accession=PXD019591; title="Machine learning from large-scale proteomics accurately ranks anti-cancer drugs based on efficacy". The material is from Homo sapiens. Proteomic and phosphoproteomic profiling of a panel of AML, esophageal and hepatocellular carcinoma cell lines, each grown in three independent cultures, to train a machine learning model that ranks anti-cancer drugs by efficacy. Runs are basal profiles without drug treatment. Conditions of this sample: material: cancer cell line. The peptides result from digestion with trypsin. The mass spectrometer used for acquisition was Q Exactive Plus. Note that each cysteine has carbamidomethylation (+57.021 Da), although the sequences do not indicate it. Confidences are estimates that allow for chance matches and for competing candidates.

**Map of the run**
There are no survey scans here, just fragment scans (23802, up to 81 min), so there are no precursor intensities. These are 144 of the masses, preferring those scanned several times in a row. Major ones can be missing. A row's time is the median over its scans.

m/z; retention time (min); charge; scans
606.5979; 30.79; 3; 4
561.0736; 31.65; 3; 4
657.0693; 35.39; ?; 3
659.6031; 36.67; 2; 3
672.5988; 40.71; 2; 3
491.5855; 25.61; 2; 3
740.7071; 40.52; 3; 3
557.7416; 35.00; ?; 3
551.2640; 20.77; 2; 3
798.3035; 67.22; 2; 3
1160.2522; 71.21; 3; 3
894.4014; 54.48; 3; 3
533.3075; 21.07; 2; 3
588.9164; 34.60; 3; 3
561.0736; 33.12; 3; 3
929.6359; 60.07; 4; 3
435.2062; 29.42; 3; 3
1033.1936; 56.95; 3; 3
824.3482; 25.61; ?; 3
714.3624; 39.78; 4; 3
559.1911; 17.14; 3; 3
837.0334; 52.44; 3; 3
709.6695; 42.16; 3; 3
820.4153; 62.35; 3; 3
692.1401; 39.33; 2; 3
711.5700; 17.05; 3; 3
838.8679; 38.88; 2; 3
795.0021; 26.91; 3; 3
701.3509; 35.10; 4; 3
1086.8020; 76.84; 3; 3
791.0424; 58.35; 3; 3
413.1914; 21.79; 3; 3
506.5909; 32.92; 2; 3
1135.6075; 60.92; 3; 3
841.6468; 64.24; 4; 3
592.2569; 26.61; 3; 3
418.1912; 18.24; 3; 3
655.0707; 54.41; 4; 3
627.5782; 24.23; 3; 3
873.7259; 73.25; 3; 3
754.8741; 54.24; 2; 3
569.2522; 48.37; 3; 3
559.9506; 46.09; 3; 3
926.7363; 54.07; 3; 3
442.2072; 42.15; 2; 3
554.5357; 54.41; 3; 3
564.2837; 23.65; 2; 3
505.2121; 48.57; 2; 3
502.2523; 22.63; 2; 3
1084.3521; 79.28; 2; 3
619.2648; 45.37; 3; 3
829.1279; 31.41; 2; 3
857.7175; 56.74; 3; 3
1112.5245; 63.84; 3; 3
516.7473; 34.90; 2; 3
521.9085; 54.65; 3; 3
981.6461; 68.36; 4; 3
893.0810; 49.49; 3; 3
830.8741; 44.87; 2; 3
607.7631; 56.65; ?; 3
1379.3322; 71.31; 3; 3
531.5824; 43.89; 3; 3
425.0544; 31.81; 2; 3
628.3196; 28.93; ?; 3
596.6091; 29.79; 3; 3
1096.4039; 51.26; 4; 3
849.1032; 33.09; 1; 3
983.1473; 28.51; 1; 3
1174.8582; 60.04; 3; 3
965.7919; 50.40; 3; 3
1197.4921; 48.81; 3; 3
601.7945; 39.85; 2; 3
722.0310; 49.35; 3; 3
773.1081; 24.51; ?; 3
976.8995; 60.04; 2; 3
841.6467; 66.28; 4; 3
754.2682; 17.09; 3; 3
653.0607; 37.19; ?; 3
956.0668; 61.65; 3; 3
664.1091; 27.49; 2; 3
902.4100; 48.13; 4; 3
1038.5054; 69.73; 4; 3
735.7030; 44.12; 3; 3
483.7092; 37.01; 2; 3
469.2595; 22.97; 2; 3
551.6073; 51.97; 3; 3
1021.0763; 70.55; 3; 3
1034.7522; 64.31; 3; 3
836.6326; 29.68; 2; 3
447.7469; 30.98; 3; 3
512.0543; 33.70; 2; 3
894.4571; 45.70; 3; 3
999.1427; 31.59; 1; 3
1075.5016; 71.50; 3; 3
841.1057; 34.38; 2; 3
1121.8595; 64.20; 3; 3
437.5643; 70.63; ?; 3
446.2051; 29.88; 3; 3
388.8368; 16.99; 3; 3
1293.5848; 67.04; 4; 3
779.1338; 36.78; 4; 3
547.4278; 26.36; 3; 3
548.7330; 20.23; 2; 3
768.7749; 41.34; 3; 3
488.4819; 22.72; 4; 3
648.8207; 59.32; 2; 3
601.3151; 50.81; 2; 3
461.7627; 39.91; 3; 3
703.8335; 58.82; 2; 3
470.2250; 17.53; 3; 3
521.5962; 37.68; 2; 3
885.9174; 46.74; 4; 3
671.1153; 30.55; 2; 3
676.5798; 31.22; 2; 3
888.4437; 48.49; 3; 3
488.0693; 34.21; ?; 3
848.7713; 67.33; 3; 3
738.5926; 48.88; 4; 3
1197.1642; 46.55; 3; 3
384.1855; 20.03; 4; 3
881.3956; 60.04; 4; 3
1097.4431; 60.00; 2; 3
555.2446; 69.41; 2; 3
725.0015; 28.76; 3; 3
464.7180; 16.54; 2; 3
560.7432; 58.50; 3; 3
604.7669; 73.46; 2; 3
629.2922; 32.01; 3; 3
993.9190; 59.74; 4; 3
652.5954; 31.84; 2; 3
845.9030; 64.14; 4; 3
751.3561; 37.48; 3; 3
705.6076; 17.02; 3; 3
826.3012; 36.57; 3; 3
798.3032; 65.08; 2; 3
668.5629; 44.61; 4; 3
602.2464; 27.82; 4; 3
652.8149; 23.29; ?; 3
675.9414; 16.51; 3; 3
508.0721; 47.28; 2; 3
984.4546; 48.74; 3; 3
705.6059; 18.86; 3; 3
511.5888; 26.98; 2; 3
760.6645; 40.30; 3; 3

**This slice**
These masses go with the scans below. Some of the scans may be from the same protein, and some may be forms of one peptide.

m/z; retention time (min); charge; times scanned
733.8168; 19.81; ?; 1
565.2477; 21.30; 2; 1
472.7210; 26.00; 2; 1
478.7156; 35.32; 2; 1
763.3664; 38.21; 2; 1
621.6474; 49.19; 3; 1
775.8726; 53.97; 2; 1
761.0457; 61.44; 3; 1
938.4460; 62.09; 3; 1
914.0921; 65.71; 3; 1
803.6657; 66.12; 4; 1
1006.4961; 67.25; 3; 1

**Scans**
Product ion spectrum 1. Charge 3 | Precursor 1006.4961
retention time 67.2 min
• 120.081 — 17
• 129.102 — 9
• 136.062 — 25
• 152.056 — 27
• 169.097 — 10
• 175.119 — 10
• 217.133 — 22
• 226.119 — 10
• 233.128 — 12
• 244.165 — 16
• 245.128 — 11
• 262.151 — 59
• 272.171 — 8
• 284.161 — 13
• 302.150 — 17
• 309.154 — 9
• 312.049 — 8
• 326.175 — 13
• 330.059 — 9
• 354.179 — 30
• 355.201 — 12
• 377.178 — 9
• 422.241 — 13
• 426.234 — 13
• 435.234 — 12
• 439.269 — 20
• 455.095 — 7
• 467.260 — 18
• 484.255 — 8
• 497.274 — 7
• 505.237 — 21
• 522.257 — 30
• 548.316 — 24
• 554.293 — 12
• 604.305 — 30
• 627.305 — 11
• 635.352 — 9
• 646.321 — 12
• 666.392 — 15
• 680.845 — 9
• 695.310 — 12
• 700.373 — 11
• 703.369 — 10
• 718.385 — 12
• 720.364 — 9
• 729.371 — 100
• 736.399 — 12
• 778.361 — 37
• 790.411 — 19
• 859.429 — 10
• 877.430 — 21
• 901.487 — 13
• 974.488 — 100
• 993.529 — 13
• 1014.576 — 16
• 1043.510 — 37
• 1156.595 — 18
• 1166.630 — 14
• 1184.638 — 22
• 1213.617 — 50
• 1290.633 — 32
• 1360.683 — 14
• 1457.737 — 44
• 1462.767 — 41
Fragment matches:
mz,ion
120.081,imm F
169.097,internal PA
175.119,y1
217.133,internal PF-CO
226.119,internal GPA
245.128,internal PF
262.151,y2
302.150,internal PFG
354.179,b5
377.178,y3
435.234,internal IPSH
439.269,a6
467.260,b6
505.237,y4
522.257,y10-H3PO4^2+
548.316,internal PSHLL
604.305,y5
635.352,internal PSHLLS
680.845,y13-H3PO4^2+
703.369,y6
729.371,y14-H3PO4^2+
778.361,y14^2+
790.411,y7
859.429,y8-H2O
877.430,y8
901.487,b10
974.488,y9
1014.576,b11
1043.510,y10-H3PO4
1156.595,y11-H3PO4
1184.638,b13-H2O
1213.617,y12-H3PO4
1360.683,y13-H3PO4
1457.737,y14-H3PO4
1462.767,b15
Candidate: AGGPAIPSHLLSTPYPFGLS[Phospho]PSSVVQDSR
Reliability: firm, 99%

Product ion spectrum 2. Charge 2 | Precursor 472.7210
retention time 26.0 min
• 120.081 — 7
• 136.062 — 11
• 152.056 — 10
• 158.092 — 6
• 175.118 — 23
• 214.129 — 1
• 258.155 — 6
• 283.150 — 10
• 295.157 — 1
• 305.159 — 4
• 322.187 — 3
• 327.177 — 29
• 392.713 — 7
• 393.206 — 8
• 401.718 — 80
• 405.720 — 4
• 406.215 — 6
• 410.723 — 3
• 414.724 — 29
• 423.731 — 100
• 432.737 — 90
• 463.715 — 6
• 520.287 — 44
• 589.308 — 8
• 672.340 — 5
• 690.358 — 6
Fragment matches:
mz,ion
120.081,imm F
158.092,y1-NH3
175.118,y1
258.155,b2
295.157,y5-H3PO4^2+
305.159,y2-NH3
322.187,y2
327.177,b3-H3PO4
406.215,y3-NH3
423.731,parent-H3PO4^2+
463.715,parent-H2O^2+
520.287,y4
589.308,y5-H3PO4
672.340,b6-H3PO4
690.358,y6-H3PO4
Candidate: RTS[Phospho]PTFR
Reliability: firm, 99%

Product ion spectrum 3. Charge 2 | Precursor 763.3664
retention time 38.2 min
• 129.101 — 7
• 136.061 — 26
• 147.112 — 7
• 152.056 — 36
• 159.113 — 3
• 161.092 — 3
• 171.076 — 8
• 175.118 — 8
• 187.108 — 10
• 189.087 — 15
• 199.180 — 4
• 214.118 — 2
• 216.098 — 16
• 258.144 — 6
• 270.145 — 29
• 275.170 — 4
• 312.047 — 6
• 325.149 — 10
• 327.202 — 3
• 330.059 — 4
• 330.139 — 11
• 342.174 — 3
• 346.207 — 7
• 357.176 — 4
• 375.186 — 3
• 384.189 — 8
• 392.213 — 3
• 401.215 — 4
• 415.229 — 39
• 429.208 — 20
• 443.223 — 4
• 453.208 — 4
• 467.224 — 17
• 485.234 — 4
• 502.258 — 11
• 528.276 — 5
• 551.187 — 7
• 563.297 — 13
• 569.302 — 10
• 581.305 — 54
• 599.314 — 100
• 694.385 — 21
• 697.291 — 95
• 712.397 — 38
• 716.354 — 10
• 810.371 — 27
Fragment matches:
mz,ion
129.101,y1-H2O
147.112,y1
159.113,internal SV-CO
161.092,a2
171.076,b2-H2O
187.108,internal SV
189.087,b2
214.118,internal NV
216.098,internal SQ
258.144,y2-NH3
270.145,b3-H2O
275.170,y2
327.202,internal NVI
330.139,internal SQN
342.174,internal QNV
346.207,y3
357.176,b4-H2O
375.186,b4
415.229,y4-H2O
429.208,internal VSQN
485.234,b5-H2O
502.258,y5-H3PO4
551.187,internal PS[Phospho]SAQ
599.314,y6-H3PO4
697.291,y6
712.397,y7-H3PO4
716.354,b7
810.371,y7
Candidate: TSVSQNVIPS[Phospho]SAQK
Reliability: tentative, 55%
Next best: TSVSQNVIPSS[Phospho]AQK [tentative, 45%]

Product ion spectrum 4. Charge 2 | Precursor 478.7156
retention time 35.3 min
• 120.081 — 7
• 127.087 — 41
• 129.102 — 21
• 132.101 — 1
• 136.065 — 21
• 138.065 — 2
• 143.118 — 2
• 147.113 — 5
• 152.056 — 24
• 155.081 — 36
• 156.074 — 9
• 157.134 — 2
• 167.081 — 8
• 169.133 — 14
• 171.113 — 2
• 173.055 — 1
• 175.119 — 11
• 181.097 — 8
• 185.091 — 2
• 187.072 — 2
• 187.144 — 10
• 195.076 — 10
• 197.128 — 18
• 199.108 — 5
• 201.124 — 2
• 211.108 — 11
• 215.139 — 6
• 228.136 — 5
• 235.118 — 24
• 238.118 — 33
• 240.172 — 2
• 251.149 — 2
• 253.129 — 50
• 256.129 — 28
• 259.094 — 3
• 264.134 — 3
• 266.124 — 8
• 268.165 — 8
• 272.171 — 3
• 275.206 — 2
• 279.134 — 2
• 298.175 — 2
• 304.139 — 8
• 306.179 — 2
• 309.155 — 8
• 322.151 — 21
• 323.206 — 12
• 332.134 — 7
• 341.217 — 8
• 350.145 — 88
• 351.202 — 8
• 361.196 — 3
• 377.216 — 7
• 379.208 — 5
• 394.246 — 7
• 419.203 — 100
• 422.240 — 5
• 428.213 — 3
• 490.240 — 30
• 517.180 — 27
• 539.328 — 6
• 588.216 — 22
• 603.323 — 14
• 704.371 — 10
Fragment matches:
mz,ion
127.087,a2
138.065,y1-H2O
155.081,b2
156.074,y1
171.113,internal PT-CO
181.097,internal PT-H2O
187.144,internal TL-CO
197.128,internal TL-H2O
199.108,internal PT
215.139,internal TL
228.136,a3
235.118,y2-H2O
238.118,b3-H2O
253.129,y2
256.129,b3
259.094,y4^2+
322.151,y3-H3PO4
351.202,b4-H2O
419.203,y4-H3PO4
422.240,b5-H2O
490.240,y5-H3PO4
517.180,y4
588.216,y5
603.323,y6-H3PO4
704.371,y7-H3PO4
Candidate: GPTLAPS[Phospho]PH
Reliability: firm, 99%

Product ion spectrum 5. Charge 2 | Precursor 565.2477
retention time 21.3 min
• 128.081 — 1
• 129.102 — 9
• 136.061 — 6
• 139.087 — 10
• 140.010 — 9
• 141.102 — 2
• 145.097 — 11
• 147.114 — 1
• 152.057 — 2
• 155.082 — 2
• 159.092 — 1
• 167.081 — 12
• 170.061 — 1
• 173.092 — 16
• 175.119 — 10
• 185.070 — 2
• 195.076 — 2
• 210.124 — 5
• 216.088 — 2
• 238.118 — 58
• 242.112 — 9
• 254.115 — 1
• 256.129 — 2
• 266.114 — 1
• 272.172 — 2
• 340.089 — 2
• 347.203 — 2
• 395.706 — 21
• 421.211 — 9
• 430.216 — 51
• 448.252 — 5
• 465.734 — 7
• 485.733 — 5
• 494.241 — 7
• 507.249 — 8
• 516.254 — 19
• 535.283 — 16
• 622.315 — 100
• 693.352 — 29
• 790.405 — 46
Fragment matches:
mz,ion
145.097,a2
155.082,b2-H2O
173.092,b2
175.119,y1
238.118,internal PAS-H2O
242.112,b3-H3PO4
256.129,internal PAS
340.089,b3
347.203,y3
395.706,y8^2+
430.216,y9-H3PO4^2+
448.252,y4
465.734,y10-H3PO4^2+
516.254,parent-H3PO4^2+
535.283,y5
622.315,y6
693.352,y7
790.405,y8
Candidate: TAS[Phospho]PASSTTAR
Reliability: firm, 99%

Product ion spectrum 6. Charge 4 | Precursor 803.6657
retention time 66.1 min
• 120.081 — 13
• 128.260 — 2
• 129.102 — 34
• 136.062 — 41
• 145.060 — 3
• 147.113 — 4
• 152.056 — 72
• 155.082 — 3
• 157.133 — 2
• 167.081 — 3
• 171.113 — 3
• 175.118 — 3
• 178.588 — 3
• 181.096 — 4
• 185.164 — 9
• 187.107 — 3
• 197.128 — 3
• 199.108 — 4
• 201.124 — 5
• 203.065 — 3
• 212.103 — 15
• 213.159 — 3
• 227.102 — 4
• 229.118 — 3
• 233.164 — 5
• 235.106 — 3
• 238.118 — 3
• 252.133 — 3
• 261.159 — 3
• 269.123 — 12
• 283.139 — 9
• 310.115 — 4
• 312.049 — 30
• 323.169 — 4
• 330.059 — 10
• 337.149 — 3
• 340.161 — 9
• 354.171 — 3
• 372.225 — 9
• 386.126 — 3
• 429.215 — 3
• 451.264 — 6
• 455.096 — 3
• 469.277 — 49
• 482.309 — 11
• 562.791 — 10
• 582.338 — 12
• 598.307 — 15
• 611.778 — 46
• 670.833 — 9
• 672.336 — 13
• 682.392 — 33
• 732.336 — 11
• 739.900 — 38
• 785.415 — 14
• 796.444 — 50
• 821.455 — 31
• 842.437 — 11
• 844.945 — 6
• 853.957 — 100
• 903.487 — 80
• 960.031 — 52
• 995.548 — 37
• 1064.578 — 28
Fragment matches:
mz,ion
120.081,imm F
129.102,y1-H2O
147.113,y1
155.082,internal GP
171.113,internal LG
181.096,internal PT-H2O
185.164,internal LV-CO
187.107,internal VS
199.108,internal PT
201.124,y2-NH3
203.065,internal DS
212.103,internal PN
213.159,internal LV
227.102,internal PE
229.118,internal DL
233.164,internal FL-CO
235.106,internal SF
252.133,internal PGP
261.159,internal FL
269.123,internal GPN
283.139,internal PNA
310.115,b2
323.169,internal PPGA
340.161,internal GPNA
372.225,y4
469.277,y5
562.791,b11-H3PO4^2+
582.338,y12^2+
598.307,b12-H3PO4^2+
611.778,b11^2+
672.336,b6-H3PO4
682.392,y14^2+
739.900,y15^2+
785.415,b7-H3PO4
796.444,y16^2+
821.455,y9
842.437,b8-H3PO4
844.945,y17-H2O^2+
853.957,y17^2+
903.487,y18^2+
960.031,y19^2+
995.548,y20^2+
1064.578,y11
Candidate: KT[Phospho]PESFLGPNAALVDLDSLVSRPGPTPPGAK
Reliability: good, 90%
Next best: KTPES[Phospho]FLGPNAALVDLDSLVSRPGPTPPGAK [speculative, 10%]

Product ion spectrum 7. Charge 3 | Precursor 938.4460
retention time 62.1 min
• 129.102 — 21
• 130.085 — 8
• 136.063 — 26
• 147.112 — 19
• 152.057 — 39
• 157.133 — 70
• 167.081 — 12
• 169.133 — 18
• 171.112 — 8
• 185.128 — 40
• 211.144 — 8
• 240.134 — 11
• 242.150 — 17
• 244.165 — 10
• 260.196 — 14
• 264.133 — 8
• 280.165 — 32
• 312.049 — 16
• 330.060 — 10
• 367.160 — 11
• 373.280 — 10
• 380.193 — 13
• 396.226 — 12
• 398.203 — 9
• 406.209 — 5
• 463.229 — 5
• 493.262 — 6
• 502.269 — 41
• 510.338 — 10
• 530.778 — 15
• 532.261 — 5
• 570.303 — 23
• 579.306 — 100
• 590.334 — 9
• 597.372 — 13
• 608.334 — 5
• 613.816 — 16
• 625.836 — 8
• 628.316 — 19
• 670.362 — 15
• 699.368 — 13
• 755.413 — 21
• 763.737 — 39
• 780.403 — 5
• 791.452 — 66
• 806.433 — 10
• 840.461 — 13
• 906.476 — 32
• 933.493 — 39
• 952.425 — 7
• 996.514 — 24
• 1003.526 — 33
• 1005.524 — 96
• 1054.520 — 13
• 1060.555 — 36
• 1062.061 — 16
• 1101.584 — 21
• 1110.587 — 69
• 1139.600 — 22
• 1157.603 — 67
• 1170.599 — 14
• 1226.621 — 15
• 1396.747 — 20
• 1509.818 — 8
Fragment matches:
mz,ion
129.102,y1-H2O
130.085,y1-NH3
147.112,y1
157.133,a2
171.112,internal IG
185.128,b2
211.144,internal PL
242.150,b3
260.196,y2
367.160,internal PGPN[Deamidated]
373.280,y3
396.226,y7^2+
398.203,b5-H2O
493.262,y9-H2O^2+
502.269,y9^2+
510.338,y4
530.778,y10^2+
570.303,y11-H2O^2+
579.306,y11^2+
597.372,y5
608.334,b7-H2O
613.816,y12-H3PO4^2+
670.362,y13-H3PO4^2+
755.413,y15-H3PO4^2+
791.452,y7
840.461,y17-H3PO4^2+
906.476,y8
933.493,y19-H3PO4^2+
1003.526,y9
1060.555,y10
1139.600,y11-H2O
1157.603,y11
1226.621,y12-H3PO4
1509.818,y15-H3PO4
Candidate: AIGSSPLGS[Phospho]GEGLLGLS[Phospho]PGPN[Deamidated]GHSHLLK
Reliability: good, 90%

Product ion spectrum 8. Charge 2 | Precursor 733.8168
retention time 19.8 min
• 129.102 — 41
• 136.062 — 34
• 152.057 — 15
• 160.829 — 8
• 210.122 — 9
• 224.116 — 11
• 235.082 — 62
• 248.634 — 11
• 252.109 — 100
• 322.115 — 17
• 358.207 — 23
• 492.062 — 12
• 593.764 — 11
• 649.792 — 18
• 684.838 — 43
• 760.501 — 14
Fragment matches:
mz,ion
129.102,y1-H2O
224.116,a2
235.082,b2-NH3
252.109,b2
322.115,b3-NH3
358.207,y3
684.838,parent-H3PO4^2+
Candidate: NHSSGTVSATS[Phospho]PNK
Reliability: speculative, 25%
Next best: NHSSGTVS[Phospho]ATSPNK [speculative, 10%]; NHSS[Phospho]GTVSATSPNK [speculative, 10%]; NHS[Phospho]SGTVSATSPNK [speculative, 5%]

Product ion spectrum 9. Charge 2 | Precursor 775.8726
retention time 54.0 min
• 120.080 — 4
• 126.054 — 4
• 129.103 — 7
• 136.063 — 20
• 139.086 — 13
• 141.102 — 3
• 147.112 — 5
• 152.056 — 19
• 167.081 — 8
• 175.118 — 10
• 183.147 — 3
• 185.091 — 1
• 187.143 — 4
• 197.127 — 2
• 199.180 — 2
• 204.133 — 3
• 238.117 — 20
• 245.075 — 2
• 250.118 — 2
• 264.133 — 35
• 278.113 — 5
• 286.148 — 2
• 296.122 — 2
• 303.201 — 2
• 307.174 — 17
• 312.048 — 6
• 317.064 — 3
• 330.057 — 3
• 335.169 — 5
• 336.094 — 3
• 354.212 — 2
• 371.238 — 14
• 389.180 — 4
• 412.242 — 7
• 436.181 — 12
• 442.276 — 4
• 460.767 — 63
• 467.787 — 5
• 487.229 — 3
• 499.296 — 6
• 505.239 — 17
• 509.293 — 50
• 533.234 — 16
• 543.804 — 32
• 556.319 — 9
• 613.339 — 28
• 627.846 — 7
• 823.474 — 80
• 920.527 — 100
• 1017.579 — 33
Fragment matches:
mz,ion
167.081,internal SP-H2O
175.118,y1
185.091,internal SP
197.127,internal PV
278.113,b3-H2O
296.122,b3
336.094,internal PAS[Phospho]
354.212,y3-NH3
371.238,y3
412.242,y9^2+
436.181,b5-H3PO4
442.276,y4
460.767,y10^2+
499.296,y5
509.293,y11^2+
533.234,b6-H3PO4
543.804,y12-H3PO4^2+
556.319,y6
613.339,y7
627.846,y14-H3PO4^2+
823.474,y9
920.527,y10
1017.579,y11
Candidate: [Gln->pyro-Glu]-QSPAS[Phospho]PPPLGGGAPVR
Reliability: firm, 99%

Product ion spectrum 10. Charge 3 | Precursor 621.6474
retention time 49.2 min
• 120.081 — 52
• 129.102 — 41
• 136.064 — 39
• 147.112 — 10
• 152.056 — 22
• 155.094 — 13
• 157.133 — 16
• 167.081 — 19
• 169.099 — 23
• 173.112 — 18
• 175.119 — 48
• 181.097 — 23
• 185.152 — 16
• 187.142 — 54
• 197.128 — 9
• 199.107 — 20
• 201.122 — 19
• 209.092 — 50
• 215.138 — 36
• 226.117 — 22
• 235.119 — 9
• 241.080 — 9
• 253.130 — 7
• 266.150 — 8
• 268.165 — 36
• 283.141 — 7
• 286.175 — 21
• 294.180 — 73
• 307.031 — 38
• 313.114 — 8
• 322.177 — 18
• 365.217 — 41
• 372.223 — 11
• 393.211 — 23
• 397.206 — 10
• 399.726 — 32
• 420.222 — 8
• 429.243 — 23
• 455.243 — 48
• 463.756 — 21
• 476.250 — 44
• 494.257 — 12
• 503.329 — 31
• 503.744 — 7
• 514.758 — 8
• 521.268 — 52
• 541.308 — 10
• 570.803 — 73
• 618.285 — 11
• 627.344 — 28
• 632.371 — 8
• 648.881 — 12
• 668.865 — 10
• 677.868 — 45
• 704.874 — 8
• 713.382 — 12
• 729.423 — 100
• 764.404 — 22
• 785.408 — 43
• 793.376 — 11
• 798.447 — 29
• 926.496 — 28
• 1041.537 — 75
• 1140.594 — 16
Fragment matches:
mz,ion
175.119,y1
187.142,internal TL-CO
197.128,internal TL-H2O
199.107,a2
201.122,internal SL
209.092,b2-H2O
215.138,internal TL
268.165,internal LAT-H2O
286.175,internal LAT
322.177,b3-H2O
365.217,y6^2+
393.211,b4-H2O
399.726,y7-H3PO4^2+
463.756,y8-H3PO4^2+
494.257,b5-H2O
503.329,y4
503.744,y8-H2O^2+
521.268,y9-H3PO4^2+
570.803,y10-H3PO4^2+
627.344,y11-H3PO4^2+
632.371,y5
677.868,y12-H3PO4^2+
713.382,y13-H3PO4^2+
729.423,y6
798.447,y7-H3PO4
926.496,y8-H3PO4
1041.537,y9-H3PO4
1140.594,y10-H3PO4
Candidate: EPLATLVDQS[Phospho]PESLKR
Reliability: firm, 99%

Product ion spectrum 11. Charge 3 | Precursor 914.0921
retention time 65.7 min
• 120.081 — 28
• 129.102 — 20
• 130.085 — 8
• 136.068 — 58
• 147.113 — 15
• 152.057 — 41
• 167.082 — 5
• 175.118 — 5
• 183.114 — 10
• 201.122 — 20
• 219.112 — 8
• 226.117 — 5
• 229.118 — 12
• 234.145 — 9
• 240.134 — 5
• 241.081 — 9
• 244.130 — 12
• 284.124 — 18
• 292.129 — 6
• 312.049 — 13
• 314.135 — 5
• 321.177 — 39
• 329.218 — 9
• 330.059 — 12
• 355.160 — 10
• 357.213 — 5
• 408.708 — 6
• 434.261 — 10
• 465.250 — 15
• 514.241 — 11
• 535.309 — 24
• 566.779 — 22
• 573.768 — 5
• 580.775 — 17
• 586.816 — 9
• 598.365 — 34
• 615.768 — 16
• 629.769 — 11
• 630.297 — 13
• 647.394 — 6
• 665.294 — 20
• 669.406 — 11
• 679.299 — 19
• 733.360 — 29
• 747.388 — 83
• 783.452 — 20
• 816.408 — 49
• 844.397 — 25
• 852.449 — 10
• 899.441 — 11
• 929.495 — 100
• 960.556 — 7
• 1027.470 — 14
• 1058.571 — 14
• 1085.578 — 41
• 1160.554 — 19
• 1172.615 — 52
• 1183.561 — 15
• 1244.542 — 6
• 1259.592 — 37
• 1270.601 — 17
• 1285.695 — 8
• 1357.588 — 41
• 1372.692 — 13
Fragment matches:
mz,ion
120.081,imm F
129.102,y1-H2O
130.085,y1-NH3
147.113,y1
201.122,a2
226.117,internal SGV-H2O
229.118,b2
234.145,y2
244.130,internal SGV
292.129,internal YQ
314.135,internal PDT
321.177,y3
357.213,internal VISG
408.708,y8-H3PO4^2+
434.261,y4
465.250,y9-H3PO4^2+
514.241,y9^2+
535.309,y5
580.775,b11-H3PO4^2+
586.816,y12-H3PO4^2+
629.769,b11^2+
679.299,b12^2+
733.360,b6
747.388,y7
816.408,y8-H3PO4
899.441,b8-H3PO4
929.495,y9-H3PO4
1027.470,y9
1085.578,y11-H3PO4
1160.554,b11-H3PO4
1172.615,y12-H3PO4
1183.561,y11
1270.601,y12
1285.695,y13-H3PO4
1357.588,b12
1372.692,b13-H3PO4
Candidate: IDYQGRPS[Phospho]GGFVISGVLS[Phospho]PDTISSK
Reliability: firm, 99%

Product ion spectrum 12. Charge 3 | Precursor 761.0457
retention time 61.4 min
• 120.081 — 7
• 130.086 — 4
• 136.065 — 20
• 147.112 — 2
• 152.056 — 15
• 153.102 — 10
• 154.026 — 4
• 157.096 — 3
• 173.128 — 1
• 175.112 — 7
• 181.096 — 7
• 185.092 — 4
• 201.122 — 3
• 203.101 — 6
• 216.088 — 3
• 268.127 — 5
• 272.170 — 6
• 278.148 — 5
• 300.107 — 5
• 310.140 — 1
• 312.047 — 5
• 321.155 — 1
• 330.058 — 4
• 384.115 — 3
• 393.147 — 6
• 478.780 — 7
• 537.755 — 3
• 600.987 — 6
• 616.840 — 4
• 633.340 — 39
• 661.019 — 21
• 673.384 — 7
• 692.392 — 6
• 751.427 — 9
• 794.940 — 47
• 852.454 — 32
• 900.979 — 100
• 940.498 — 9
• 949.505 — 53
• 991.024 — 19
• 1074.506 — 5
Fragment matches:
mz,ion
120.081,imm F
157.096,internal GV
173.128,internal IS-CO
185.092,b2-H2O
201.122,internal IS
203.101,b2
272.170,y2
310.140,internal PPD
384.115,b3
478.780,y9^2+
616.840,y11^2+
633.340,y18^3+
673.384,y12^2+
751.427,y14^2+
794.940,y15^2+
852.454,y16^2+
900.979,y17^2+
940.498,y18-H2O^2+
949.505,y18^2+
991.024,y19-H3PO4^2+
Candidate: TTT[Phospho]PPDSGVLFEGLGISTRPR
Reliability: firm, 99%

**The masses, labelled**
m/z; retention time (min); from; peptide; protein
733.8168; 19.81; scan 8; NHSSGTVSATS[Phospho]PNK (only a guess); HBP1, if the peptide is right
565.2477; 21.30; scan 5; TAS[Phospho]PASSTTAR; PDLIM1
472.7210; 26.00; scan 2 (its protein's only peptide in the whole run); RTS[Phospho]PTFR; RPL23A (rests on one peptide)
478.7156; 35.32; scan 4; GPTLAPS[Phospho]PH; ATN1
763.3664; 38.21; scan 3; TSVSQNVIPS[Phospho]SAQK (site uncertain); CENPC
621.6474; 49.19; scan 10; EPLATLVDQS[Phospho]PESLKR; ASXL2
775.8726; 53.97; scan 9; [Gln->pyro-Glu]-QSPAS[Phospho]PPPLGGGAPVR; SCRIB
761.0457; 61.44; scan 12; TTT[Phospho]PPDSGVLFEGLGISTRPR; TOPORS
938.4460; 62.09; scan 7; AIGSSPLGS[Phospho]GEGLLGLS[Phospho]PGPN[Deamidated]GHSHLLK; RAVER1 (or a close relative)
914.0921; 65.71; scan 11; IDYQGRPS[Phospho]GGFVISGVLS[Phospho]PDTISSK; CENPC
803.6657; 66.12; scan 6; KT[Phospho]PESFLGPNAALVDLDSLVSRPGPTPPGAK (site uncertain); EPN1
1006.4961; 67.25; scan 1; AGGPAIPSHLLSTPYPFGLS[Phospho]PSSVVQDSR; GSE1

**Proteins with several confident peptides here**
- Scans 3 and 11: 2 peptides of Centromere protein C (CENPC, Q03188). These scans cover residues 167-180 and 756-780 of its 943 residues.